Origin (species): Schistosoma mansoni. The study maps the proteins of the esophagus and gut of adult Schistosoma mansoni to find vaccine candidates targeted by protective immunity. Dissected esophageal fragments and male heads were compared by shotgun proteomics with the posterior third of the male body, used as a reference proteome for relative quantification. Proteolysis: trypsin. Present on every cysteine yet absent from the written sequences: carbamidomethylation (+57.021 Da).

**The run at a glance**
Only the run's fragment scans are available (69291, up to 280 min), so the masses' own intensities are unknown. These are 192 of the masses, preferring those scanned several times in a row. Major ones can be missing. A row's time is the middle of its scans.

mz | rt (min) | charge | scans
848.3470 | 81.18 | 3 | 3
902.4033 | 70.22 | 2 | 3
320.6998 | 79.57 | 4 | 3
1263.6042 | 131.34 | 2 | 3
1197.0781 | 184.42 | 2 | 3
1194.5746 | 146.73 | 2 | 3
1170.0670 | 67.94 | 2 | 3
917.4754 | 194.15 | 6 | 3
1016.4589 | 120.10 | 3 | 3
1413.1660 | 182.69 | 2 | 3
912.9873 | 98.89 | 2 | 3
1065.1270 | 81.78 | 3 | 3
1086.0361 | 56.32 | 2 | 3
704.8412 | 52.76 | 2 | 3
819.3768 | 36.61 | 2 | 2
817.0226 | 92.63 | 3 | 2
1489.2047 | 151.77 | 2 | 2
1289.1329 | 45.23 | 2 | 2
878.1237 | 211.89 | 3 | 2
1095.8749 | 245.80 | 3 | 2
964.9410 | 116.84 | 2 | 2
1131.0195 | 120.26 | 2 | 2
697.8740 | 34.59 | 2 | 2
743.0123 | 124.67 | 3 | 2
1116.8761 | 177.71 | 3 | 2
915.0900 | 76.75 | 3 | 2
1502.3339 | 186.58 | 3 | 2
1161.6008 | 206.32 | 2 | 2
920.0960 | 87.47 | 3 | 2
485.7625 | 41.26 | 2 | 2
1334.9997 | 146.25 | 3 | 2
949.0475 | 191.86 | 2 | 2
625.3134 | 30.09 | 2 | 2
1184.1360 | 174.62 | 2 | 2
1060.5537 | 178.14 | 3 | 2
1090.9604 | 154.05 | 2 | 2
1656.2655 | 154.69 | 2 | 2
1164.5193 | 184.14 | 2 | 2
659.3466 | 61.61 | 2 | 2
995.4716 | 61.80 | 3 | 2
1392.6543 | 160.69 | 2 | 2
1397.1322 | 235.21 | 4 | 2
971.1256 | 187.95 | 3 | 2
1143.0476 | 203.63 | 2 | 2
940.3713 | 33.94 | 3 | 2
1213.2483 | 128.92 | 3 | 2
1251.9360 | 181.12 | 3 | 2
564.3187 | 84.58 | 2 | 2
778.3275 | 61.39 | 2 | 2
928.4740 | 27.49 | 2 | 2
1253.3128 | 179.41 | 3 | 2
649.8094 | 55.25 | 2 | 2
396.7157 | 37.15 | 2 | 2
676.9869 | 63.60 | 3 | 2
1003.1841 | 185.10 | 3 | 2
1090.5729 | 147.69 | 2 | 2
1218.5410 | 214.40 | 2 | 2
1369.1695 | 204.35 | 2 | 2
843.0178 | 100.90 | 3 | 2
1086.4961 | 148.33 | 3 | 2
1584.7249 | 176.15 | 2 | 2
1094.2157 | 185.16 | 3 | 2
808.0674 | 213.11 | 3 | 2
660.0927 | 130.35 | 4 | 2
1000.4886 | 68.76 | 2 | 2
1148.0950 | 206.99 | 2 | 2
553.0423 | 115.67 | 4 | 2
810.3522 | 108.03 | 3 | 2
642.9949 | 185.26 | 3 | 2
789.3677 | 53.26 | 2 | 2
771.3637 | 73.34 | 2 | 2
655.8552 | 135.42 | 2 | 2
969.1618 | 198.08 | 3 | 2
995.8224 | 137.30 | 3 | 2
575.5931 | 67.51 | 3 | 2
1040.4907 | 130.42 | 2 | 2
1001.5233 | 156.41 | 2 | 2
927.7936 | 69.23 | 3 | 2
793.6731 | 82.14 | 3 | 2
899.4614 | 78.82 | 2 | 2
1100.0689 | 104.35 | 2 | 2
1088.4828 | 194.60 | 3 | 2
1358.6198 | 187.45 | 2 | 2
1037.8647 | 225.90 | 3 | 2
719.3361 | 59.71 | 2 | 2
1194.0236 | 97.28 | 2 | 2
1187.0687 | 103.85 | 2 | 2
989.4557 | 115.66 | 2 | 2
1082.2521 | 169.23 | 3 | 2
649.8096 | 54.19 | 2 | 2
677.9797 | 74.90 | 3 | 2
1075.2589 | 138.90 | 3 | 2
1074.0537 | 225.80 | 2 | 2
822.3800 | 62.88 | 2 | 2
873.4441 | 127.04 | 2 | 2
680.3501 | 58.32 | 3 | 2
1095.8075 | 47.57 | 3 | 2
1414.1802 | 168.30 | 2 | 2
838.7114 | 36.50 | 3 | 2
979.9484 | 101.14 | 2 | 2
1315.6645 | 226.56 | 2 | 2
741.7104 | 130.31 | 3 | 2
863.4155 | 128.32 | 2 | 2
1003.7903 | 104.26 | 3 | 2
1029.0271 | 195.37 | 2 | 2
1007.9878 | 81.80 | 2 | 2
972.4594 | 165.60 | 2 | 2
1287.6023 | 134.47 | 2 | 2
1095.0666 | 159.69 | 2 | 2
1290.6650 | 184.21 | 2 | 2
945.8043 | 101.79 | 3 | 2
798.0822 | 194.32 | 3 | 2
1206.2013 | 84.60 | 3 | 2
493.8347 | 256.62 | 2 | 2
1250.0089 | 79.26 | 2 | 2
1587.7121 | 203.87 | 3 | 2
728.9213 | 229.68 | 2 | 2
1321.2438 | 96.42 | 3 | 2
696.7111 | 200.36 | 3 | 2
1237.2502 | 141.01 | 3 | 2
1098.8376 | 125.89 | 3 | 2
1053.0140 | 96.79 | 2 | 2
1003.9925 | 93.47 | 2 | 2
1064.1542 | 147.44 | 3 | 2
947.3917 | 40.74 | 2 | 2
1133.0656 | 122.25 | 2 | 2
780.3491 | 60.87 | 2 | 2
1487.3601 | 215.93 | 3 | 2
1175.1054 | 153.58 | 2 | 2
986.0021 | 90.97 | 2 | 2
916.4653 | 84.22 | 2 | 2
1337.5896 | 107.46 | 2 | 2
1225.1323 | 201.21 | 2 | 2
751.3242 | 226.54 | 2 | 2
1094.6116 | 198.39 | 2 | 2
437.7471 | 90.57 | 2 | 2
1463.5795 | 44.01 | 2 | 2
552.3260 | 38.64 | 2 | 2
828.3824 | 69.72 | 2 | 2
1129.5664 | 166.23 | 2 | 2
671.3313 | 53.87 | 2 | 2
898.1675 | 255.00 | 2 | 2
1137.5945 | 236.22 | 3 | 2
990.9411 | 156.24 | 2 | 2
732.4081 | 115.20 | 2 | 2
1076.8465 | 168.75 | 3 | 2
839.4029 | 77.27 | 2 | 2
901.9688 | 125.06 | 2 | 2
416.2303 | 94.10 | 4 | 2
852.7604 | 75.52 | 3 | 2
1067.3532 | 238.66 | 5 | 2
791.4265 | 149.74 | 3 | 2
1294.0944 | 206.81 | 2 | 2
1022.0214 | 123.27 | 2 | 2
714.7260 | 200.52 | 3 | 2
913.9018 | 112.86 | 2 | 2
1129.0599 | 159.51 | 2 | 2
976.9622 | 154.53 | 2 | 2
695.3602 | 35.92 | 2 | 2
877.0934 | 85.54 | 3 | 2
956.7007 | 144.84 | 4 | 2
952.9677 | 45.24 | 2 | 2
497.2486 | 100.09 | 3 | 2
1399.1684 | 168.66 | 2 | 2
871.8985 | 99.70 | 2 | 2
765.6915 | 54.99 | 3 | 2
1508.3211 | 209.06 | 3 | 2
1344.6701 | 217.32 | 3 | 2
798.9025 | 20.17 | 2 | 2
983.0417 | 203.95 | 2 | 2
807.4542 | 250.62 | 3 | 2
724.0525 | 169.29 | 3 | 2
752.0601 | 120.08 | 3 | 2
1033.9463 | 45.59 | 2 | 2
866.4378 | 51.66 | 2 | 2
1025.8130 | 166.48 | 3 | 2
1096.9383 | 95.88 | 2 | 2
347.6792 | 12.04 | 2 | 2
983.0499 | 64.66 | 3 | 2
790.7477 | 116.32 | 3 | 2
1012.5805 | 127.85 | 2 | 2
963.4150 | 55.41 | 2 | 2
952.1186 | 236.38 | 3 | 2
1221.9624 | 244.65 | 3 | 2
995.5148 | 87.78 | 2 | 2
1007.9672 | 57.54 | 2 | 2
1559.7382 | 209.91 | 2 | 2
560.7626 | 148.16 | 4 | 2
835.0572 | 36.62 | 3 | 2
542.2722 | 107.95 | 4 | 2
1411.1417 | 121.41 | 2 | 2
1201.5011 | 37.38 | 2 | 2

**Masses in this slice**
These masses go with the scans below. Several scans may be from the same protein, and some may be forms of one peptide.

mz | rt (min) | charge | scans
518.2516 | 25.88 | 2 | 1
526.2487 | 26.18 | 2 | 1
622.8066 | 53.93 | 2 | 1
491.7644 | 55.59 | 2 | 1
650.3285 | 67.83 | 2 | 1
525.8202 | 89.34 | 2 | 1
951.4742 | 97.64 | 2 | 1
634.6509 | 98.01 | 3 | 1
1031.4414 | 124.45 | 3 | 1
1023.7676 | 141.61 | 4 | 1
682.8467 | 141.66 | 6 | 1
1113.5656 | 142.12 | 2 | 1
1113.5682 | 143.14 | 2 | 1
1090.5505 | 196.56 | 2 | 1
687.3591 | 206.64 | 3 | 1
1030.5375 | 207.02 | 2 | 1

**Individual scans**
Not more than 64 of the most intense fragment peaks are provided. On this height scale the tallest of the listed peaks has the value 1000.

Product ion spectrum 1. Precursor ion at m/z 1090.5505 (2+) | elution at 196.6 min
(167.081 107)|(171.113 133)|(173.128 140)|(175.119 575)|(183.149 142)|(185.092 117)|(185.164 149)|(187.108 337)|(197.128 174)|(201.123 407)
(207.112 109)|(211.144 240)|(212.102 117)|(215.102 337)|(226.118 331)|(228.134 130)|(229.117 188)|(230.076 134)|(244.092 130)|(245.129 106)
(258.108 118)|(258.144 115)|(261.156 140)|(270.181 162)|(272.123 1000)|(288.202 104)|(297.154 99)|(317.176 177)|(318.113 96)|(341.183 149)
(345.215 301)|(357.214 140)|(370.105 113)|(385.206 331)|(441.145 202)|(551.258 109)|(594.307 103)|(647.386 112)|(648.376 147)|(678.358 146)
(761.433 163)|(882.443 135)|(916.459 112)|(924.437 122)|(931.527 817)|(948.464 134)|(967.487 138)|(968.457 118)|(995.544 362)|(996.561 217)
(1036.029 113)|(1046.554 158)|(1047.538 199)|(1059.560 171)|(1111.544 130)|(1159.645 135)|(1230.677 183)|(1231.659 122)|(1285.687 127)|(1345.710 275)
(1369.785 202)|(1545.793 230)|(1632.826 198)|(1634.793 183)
Annotation:
175.119 → y1
187.108 → a2
215.102 → b2
258.144 → int VSA
270.181 → int VGI
272.123 → b3
288.202 → y2
357.214 → a4
385.206 → b4
678.358 → y6
761.433 → y7-CH4SO
882.443 → y8
931.527 → y9-CH4SO
1046.554 → y10-CH4SO
1159.645 → y11-CH4SO
1230.677 → y12-CH4SO
1345.710 → y13-CH4SO
1545.793 → y15-CH4SO
1632.826 → y16-CH4SO
Best match: DVGIVSAEDALDLGFSGVM[+15.9949]LR, very likely

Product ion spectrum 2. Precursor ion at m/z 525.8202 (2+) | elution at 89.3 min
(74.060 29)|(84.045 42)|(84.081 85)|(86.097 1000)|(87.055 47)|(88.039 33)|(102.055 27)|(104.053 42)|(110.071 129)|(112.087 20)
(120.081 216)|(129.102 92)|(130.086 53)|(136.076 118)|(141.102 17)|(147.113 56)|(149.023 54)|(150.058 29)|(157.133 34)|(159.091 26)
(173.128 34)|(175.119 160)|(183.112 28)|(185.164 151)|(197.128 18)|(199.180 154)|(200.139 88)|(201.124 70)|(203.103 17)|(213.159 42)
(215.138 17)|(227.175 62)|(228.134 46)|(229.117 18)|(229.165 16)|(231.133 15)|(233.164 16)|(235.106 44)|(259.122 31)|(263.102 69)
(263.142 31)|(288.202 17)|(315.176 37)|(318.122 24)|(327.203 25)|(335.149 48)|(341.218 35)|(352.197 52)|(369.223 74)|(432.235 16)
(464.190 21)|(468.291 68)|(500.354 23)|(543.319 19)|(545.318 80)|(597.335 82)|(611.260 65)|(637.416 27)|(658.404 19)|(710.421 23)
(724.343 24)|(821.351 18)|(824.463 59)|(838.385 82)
Annotation:
84.045 → immonium E-H2O
86.097 → immonium L/I
87.055 → immonium N
102.055 → immonium E
112.087 → immonium R-NH3
175.119 → y1
197.128 → int VP
199.180 → a2
200.139 → int LN-CO
201.124 → int EV-CO
227.175 → b2
228.134 → int LN
229.117 → int EV
341.218 → b3
352.197 → y3-NH3
369.223 → y3
468.291 → y4
597.335 → y5
710.421 → y6
824.463 → y7
Best match: LLNIEVPPR, near certain
Another precursor seems to contribute: LVNLFECR (2+), giving b2 213.159, b3 327.203, y2 335.149, y3 464.190, y4 611.260, y5 724.343, y6 838.385

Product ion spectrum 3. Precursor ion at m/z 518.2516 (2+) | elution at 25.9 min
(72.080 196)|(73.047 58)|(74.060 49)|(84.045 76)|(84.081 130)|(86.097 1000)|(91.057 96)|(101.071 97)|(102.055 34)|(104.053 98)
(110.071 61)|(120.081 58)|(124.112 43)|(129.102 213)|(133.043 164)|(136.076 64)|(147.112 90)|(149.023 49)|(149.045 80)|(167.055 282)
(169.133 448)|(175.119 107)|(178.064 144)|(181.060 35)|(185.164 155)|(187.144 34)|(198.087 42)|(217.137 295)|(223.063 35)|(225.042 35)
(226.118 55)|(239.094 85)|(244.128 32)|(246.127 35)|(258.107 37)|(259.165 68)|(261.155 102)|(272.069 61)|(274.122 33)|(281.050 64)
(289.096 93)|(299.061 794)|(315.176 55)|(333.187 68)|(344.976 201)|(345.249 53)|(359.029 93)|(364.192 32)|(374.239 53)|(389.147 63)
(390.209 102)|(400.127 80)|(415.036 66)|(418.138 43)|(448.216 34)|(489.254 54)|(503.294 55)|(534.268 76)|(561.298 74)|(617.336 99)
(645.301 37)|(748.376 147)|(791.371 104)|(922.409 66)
Annotation:
84.045 → immonium E-H2O
84.081 → immonium K-NH3
86.097 → immonium L/I
101.071 → immonium Q
102.055 → immonium E
104.053 → immonium M
129.102 → y1-H2O
133.043 → immonium C(cam)
147.112 → y1
217.137 → a2
244.128 → y2-NH3
261.155 → y2
374.239 → y3
389.147 → int MEQ
400.127 → int EQC-H2O
418.138 → int EQC
534.268 → y4
645.301 → y5-NH3
791.371 → y6
922.409 → y7
Best match: IMEQCLNK, near certain

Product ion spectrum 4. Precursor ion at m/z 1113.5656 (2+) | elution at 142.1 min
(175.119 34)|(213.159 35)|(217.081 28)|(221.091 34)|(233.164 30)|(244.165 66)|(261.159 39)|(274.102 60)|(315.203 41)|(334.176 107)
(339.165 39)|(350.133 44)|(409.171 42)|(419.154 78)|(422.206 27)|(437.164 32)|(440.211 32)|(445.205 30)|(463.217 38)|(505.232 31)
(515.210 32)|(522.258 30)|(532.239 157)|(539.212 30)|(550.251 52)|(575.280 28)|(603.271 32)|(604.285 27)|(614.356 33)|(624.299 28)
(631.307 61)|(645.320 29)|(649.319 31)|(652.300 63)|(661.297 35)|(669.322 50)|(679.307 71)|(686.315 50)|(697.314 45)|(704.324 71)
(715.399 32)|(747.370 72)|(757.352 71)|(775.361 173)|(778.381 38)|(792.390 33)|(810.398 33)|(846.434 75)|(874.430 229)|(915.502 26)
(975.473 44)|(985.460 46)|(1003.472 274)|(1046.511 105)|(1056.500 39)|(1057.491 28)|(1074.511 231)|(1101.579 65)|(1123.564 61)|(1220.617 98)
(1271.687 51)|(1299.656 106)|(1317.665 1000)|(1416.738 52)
Annotation:
233.164 → a2
244.165 → y2
261.159 → b2
274.102 → int SEG
315.203 → y3
334.176 → int GYL
339.165 → int PPGS
350.133 → int EGY
409.171 → int GSTY
437.164 → int SEGY
440.211 → int PPGST
463.217 → int EGYL
614.356 → y6
669.322 → a6
679.307 → b6-H2O
697.314 → b6
715.399 → y7
792.390 → b7-H2O
810.398 → b7
1123.564 → y11
1220.617 → y12
1299.656 → y13-H2O
1317.665 → y13
1416.738 → y14
Best match: LFSEGYLVPPGSTYTAVEAPK, near certain

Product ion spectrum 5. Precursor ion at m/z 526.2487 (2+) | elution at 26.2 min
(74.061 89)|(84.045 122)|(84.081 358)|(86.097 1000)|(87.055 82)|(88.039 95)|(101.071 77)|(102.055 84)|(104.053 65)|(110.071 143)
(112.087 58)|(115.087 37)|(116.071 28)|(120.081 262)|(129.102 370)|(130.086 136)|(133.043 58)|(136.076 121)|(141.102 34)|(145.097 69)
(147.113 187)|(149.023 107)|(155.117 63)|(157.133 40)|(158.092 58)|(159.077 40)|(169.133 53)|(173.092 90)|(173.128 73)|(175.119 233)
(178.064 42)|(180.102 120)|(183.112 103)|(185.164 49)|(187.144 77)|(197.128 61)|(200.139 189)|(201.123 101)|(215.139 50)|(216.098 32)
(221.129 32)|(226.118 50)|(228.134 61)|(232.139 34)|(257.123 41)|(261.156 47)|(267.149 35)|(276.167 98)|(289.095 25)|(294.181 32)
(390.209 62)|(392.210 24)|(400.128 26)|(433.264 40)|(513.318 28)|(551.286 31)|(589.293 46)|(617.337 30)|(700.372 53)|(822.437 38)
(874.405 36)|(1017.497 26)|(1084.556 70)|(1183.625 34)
Annotation:
84.045 → immonium E-H2O
84.081 → immonium K-NH3
86.097 → immonium L/I
87.055 → immonium N
101.071 → immonium Q
102.055 → immonium E
104.053 → immonium M
129.102 → y1-H2O
130.086 → y1-NH3
133.043 → immonium C(cam)
147.113 → y1
197.128 → b2-CH4SO
261.156 → y2
874.405 → y7-CH4SO
Best match: IM[+15.9949]EQCLNK, very likely

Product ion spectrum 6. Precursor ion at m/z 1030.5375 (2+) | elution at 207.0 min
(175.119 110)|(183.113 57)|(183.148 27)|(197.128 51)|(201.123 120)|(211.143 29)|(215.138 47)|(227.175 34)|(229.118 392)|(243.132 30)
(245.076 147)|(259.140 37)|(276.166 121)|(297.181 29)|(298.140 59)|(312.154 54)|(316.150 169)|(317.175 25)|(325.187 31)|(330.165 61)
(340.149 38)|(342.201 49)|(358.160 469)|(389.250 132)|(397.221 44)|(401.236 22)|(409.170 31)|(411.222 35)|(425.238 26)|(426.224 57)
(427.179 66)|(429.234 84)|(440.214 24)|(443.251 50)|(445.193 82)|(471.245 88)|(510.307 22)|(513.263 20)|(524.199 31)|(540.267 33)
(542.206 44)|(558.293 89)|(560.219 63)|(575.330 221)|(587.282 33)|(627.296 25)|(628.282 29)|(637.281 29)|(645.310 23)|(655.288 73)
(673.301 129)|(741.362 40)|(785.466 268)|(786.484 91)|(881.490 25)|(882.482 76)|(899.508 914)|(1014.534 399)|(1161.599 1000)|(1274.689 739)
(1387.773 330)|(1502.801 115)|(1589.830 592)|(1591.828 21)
Annotation:
175.119 → y1
183.148 → int PI-CO
197.128 → int IT-H2O
201.123 → a2
211.143 → int PI
215.138 → int IT
227.175 → int LL
229.118 → b2
243.132 → int EI
245.076 → int DE
259.140 → y2-NH3
276.166 → y2
298.140 → int ISD-H2O
316.150 → int ISD
325.187 → int NPI
330.165 → a3
340.149 → b3-H2O
342.201 → int DLL
358.160 → b3
389.250 → y3
397.221 → int PIW
429.234 → int ISDL
440.214 → int DNPI
443.251 → a4
445.193 → int DEIS
471.245 → b4
510.307 → int PIWI
540.267 → b5-H2O
575.330 → y4
645.310 → a6
655.288 → b6-H2O
673.301 → b6
785.466 → y6
881.490 → y7-H2O
882.482 → y7-NH3
899.508 → y7
1014.534 → y8
1161.599 → y9
1274.689 → y10
1387.773 → y11
1502.801 → y12
1589.830 → y13
Best match: LDEISDLLFDNPIWITR, near certain

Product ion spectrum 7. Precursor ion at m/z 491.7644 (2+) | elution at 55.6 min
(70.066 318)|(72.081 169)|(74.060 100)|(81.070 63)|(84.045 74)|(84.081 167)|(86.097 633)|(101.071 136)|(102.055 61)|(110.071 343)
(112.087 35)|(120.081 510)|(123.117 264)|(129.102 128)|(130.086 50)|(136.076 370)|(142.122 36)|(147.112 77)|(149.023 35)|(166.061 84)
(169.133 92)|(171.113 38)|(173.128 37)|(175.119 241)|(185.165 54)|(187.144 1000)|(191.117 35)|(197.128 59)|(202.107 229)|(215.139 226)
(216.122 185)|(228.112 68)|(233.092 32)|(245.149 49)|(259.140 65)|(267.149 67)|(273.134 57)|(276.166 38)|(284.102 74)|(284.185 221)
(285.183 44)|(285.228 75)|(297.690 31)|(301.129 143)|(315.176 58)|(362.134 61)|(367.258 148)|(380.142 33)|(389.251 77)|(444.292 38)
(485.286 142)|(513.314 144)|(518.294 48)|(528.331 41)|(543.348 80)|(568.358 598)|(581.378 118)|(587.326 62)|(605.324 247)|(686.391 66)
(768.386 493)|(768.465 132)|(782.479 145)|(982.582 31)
Annotation:
74.060 → a1
84.045 → immonium E-H2O
86.097 → immonium L/I
102.055 → immonium E
112.087 → immonium R-NH3
136.076 → immonium Y
175.119 → y1
187.144 → a2
197.128 → b2-H2O
215.139 → b2
259.140 → y2-NH3
276.166 → y2
362.134 → int YSE-H2O
380.142 → int YSE
389.251 → y3
518.294 → y4
605.324 → y5
768.386 → y6
Best match: TLYSEITR, near certain

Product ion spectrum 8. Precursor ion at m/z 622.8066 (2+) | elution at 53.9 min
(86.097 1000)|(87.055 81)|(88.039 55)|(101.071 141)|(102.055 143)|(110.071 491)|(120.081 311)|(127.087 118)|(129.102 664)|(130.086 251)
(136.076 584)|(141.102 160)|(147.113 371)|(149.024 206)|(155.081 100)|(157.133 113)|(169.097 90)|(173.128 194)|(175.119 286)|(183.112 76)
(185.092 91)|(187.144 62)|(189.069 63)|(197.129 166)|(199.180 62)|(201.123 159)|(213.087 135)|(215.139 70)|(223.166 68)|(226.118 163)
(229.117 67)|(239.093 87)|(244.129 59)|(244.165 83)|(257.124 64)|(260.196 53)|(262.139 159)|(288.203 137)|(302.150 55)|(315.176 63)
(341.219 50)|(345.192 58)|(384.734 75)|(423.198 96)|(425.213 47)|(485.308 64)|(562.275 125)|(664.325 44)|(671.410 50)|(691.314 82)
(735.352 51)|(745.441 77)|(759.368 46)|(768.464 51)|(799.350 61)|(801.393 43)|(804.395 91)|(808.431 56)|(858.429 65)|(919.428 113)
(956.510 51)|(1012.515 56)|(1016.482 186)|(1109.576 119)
Annotation:
86.097 → immonium L/I
88.039 → immonium D
110.071 → immonium H
120.081 → immonium F
129.102 → y1-H2O
130.086 → y1-NH3
141.102 → a2
147.113 → y1
169.097 → b2
226.118 → b3
244.129 → y2-H2O
262.139 → y2
302.150 → int PGF
735.352 → b8-CH4SO
799.350 → b8
801.393 → y7
808.431 → y8-CH4SO
1012.515 → y10-CH4SO
1109.576 → y11-CH4SO
Best match: APGFAHM[+15.9949]AAIDK, near certain

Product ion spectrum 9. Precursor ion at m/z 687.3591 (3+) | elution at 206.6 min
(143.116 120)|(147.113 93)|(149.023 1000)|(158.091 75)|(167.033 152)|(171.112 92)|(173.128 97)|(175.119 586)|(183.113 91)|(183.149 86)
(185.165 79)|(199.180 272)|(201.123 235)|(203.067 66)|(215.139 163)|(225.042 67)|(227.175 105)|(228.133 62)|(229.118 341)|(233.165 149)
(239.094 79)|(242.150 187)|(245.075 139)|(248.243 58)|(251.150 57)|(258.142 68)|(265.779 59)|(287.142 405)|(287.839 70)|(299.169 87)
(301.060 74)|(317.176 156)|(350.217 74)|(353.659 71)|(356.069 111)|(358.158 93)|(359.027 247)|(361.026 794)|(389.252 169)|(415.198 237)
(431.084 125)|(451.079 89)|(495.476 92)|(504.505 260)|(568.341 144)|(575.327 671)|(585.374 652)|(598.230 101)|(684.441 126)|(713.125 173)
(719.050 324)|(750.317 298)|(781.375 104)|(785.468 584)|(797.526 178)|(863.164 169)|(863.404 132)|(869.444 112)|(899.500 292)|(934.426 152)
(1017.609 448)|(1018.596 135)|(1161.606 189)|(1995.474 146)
Same neutral mass as scan 6, in a different charge state and at about the same time. Recurring here: scan 6's b2, b3, y1, y3, y4, y6, y7 and y9.
Annotation:
158.091 → y1-NH3
175.119 → y1
201.123 → a2
229.118 → b2
358.158 → b3
389.252 → y3
575.327 → y4
785.468 → y6
899.500 → y7
1161.606 → y9
Best match: LDEISDLLFDNPIWITR, near certain

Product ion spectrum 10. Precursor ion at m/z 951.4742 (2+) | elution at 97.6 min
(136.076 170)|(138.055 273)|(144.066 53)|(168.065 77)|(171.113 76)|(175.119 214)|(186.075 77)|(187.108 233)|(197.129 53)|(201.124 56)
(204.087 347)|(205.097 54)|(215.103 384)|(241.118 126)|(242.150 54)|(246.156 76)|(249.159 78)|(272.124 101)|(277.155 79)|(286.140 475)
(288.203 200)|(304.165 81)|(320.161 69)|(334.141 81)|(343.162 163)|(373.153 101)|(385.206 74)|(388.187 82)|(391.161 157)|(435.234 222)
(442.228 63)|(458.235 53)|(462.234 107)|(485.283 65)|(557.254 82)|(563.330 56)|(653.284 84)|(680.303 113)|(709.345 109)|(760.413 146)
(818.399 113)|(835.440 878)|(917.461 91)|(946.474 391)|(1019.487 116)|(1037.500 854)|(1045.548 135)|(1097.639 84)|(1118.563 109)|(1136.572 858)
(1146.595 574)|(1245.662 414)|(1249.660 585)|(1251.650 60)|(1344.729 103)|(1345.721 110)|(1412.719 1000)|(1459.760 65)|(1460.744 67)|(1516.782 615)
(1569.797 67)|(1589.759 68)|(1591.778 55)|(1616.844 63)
Annotation:
136.076 → immonium Y
175.119 → y1
187.108 → int VS
205.097 → int FG
249.159 → int YL-CO
277.155 → int YL
304.165 → int FGV
320.161 → int GVY
334.141 → b3
373.153 → b4-H2O
391.161 → b4
435.234 → y3
563.330 → y4
760.413 → y6-H2O
835.440 → y7
1019.487 → y9-H2O
1037.500 → y9
1118.563 → y10-H2O
1136.572 → y10
1249.660 → y11
1412.719 → y12
Best match: GEFGVYLVSDGTNKPYR, near certain
Another precursor seems to contribute: DVAVGDVVTVGECRPLSK (2+), giving b2 215.103, b3 286.140, b4 385.206, b5 442.228, b6 557.254, y8 946.474, y9 1045.548, y10 1146.595, y11 1245.662, y12 1344.729, y13 1459.760, y14 1516.782

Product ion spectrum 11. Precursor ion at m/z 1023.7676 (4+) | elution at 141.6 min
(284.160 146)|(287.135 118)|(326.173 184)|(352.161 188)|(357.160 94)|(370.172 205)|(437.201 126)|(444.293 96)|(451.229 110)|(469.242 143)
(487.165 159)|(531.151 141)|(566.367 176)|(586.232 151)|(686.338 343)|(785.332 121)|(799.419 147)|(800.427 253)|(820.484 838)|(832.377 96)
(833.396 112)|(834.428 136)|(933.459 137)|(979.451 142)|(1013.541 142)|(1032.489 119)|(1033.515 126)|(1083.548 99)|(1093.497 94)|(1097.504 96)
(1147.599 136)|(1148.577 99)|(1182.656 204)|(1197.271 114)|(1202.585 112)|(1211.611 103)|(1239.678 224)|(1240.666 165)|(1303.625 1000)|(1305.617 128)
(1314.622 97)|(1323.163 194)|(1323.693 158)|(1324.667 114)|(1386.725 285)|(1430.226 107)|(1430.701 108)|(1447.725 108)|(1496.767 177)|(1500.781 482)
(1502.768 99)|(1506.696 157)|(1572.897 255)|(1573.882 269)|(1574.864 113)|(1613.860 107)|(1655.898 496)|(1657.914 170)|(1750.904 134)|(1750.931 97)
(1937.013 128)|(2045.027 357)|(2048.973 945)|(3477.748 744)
Annotation:
287.135 → b3
326.173 → int PID
370.172 → b4-H2O
444.293 → y4
469.242 → b5-H2O
820.484 → y8
1182.656 → y11
1239.678 → y12
1323.163 → y24(2+)
1386.725 → y13
1430.701 → b13-NH3
1447.725 → b13
1500.781 → y14
1613.860 → y15
1750.931 → y16
1937.013 → y18
3477.748 → y31
Best match: ANTTVQPIDFFNVSHQEVQSVHLNFGPQHPAAHGVLR, very likely

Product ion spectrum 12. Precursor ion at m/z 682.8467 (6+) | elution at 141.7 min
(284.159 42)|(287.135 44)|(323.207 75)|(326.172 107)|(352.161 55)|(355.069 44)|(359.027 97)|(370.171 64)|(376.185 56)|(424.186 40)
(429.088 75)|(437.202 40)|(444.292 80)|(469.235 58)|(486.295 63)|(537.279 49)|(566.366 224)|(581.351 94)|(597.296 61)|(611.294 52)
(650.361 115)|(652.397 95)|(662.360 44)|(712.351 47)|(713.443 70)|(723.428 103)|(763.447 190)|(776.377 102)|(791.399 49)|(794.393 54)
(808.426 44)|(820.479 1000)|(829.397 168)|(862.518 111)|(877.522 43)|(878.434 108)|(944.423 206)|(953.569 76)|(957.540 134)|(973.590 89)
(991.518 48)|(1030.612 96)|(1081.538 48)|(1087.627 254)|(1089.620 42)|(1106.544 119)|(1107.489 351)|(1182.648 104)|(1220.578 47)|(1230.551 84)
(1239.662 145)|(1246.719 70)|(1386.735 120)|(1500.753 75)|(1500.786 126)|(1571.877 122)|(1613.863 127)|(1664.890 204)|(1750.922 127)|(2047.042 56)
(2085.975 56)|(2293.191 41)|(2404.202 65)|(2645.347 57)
Same neutral mass as scan 11, in a different charge state and at about the same time. Shared peaks include that scan's y4, y8, y11, y12, y13, y14, y15 and y16.
Annotation:
287.135 → b3
326.172 → int PID
370.171 → b4-H2O
376.185 → int IDF
444.292 → y4
469.235 → b5-H2O
581.351 → y5
597.296 → b6-H2O
723.428 → y7
808.426 → b8-NH3
820.479 → y8
957.540 → y9
1182.648 → y11
1239.662 → y12
1386.735 → y13
1500.786 → y14
1613.863 → y15
1750.922 → y16
2293.191 → y21
2404.202 → y22-NH3
2645.347 → y24
Best match: ANTTVQPIDFFNVSHQEVQSVHLNFGPQHPAAHGVLR, very likely

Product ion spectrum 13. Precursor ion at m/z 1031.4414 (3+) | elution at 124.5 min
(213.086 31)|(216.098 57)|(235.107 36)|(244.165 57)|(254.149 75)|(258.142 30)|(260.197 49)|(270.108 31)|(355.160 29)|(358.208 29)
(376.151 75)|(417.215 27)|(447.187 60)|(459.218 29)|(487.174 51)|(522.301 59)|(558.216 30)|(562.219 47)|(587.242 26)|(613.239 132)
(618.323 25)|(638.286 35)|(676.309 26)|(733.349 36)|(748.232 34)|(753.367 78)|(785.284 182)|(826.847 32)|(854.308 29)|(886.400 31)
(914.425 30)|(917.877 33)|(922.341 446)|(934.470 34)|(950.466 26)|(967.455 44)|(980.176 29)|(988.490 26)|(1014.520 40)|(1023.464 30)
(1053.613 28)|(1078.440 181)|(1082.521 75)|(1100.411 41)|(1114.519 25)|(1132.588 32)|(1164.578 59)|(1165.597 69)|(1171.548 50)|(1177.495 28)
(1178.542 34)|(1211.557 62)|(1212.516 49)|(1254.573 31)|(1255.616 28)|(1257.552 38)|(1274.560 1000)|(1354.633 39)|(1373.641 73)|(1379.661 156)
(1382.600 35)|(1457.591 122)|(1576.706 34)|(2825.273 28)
Annotation:
235.107 → int AY
254.149 → int PVG
358.208 → b3
376.151 → int PYD
447.187 → int PYDA
613.239 → y4
618.323 → b5
733.349 → b6
785.284 → y6
922.341 → y7
967.455 → b8
1078.440 → y9
1177.495 → y10
1257.552 → y11-NH3
1274.560 → y11
1373.641 → y12
1457.591 → b12
Best match: KTQPYDAYEDMDFDVPVGVHGDCYDR, very likely

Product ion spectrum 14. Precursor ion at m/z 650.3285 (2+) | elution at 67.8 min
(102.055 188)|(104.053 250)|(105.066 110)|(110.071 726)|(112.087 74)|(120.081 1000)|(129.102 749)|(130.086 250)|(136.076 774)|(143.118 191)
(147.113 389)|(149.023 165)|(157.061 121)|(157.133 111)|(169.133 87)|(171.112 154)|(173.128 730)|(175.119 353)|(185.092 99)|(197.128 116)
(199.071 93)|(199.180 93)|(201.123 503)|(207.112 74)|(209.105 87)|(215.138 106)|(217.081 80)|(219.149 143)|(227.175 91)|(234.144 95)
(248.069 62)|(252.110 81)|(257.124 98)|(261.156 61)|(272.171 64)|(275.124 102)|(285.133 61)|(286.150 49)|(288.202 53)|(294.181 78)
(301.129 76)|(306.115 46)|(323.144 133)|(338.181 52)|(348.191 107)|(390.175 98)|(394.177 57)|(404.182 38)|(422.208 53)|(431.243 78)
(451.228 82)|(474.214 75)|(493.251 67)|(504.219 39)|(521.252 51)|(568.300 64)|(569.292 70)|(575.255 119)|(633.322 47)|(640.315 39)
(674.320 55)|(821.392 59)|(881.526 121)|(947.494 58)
Annotation:
102.055 → immonium E
104.053 → immonium M
110.071 → immonium H
120.081 → immonium F
129.102 → y1-H2O
130.086 → y1-NH3
147.113 → y1
157.061 → b2-H2O
294.181 → y2
306.115 → b3
431.243 → y3
568.300 → y4
Best match: SSMEALIHHFK, near certain

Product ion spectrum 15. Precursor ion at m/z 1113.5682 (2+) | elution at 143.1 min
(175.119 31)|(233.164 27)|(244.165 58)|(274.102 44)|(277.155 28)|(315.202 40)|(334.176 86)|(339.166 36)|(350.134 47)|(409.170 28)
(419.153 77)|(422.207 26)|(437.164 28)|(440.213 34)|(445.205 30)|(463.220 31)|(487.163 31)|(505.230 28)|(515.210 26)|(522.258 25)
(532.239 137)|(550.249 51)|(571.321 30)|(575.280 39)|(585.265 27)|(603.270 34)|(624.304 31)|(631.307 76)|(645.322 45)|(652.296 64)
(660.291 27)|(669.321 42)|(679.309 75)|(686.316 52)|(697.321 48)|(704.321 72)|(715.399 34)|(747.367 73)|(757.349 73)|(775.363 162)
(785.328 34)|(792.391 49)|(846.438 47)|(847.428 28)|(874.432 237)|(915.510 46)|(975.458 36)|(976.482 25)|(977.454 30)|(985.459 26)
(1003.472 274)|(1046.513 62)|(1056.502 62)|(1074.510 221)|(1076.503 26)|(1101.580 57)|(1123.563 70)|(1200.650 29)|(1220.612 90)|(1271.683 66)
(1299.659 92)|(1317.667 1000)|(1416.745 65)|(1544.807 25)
Same precursor as scan 4. The peaks in common include that scan's b6, y2, y3, y7, y11, y12, y13 and y14.
Annotation:
233.164 → a2
244.165 → y2
274.102 → int SEG
315.202 → y3
334.176 → int GYL
339.166 → int PPGS
350.134 → int EGY
409.170 → int GSTY
437.164 → int SEGY
440.213 → int PPGST
463.220 → int EGYL
669.321 → a6
679.309 → b6-H2O
697.321 → b6
715.399 → y7
792.391 → b7-H2O
1123.563 → y11
1220.612 → y12
1299.659 → y13-H2O
1317.667 → y13
1416.745 → y14
Best match: LFSEGYLVPPGSTYTAVEAPK, very likely

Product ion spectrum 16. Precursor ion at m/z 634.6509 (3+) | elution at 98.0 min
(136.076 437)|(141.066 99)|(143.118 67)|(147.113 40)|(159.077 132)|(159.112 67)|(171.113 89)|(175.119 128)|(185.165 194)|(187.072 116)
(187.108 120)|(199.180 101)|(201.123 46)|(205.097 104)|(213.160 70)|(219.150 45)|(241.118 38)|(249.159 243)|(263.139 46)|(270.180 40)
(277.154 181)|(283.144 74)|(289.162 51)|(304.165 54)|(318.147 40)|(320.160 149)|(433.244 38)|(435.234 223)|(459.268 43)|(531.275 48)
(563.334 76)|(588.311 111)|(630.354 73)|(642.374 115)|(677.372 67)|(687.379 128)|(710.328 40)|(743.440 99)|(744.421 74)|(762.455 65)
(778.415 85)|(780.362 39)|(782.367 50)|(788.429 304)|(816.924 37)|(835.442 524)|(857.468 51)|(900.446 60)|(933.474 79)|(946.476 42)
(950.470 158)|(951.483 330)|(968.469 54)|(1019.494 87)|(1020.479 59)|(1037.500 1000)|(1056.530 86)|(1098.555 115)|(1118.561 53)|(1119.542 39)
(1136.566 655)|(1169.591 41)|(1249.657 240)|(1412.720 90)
The same neutral mass as scan 10, in a different charge state and at about the same time. Shared peaks include scan 10's y1, y3, y4, y7, y9, y10, y11 and y12.
Annotation:
136.076 → immonium Y
159.077 → a2
159.112 → int VS-CO
175.119 → y1
185.165 → int LV-CO
187.072 → b2
187.108 → int VS
205.097 → int FG
213.160 → int LV
249.159 → int YL-CO
263.139 → int VY
277.154 → int YL
304.165 → int FGV
320.160 → int GVY
433.244 → int GVYL
435.234 → y3
563.334 → y4
677.372 → y5
778.415 → y6
835.442 → y7
950.470 → y8
1019.494 → y9-H2O
1020.479 → y9-NH3
1037.500 → y9
1118.561 → y10-H2O
1119.542 → y10-NH3
1136.566 → y10
1249.657 → y11
1412.720 → y12
Best match: GEFGVYLVSDGTNKPYR, near certain

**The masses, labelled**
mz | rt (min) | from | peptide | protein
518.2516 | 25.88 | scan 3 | IMEQCLNK | Complex I-49kD (A0A5K4FC35)
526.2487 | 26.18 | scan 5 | IM[+15.9949]EQCLNK | Complex I-49kD (A0A5K4FC35)
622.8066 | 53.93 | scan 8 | APGFAHM[+15.9949]AAIDK | Complex I-49kD (A0A5K4FC35)
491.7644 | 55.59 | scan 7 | TLYSEITR | Complex I-49kD (A0A5K4FC35)
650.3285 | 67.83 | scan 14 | SSMEALIHHFK | Complex I-49kD (A0A5K4FC35)
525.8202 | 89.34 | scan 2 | LLNIEVPPR | Complex I-49kD (A0A5K4FC35)
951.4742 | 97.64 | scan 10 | GEFGVYLVSDGTNKPYR | Complex I-49kD (A0A5K4FC35)
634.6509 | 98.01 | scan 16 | GEFGVYLVSDGTNKPYR | Complex I-49kD (A0A5K4FC35)
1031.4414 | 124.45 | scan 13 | KTQPYDAYEDMDFDVPVGVHGDCYDR | Complex I-49kD (A0A5K4FC35)
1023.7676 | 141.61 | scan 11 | ANTTVQPIDFFNVSHQEVQSVHLNFGPQHPAAHGVLR | Complex I-49kD (A0A5K4FC35)
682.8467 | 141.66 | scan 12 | ANTTVQPIDFFNVSHQEVQSVHLNFGPQHPAAHGVLR | Complex I-49kD (A0A5K4FC35)
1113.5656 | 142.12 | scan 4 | LFSEGYLVPPGSTYTAVEAPK | Complex I-49kD (A0A5K4FC35)
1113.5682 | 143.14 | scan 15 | LFSEGYLVPPGSTYTAVEAPK | Complex I-49kD (A0A5K4FC35)
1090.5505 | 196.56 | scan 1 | DVGIVSAEDALDLGFSGVM[+15.9949]LR | Complex I-49kD (A0A5K4FC35)
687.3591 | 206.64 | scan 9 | LDEISDLLFDNPIWITR | Complex I-49kD (A0A5K4FC35)
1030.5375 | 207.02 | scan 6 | LDEISDLLFDNPIWITR | Complex I-49kD (A0A5K4FC35)

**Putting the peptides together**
- Scans 1, 2, 3, 4, 5, 6, 7, 8, 9, 10, 11, 12, 13, 14, 15 and 16: 11 peptides of Complex I-49kD (A0A5K4FC35). These scans cover residues 57-93, 155-163, 169-176, 252-268, 271-291, 301-326, 340-347, 370-418 and 423-434 of its 460 residues.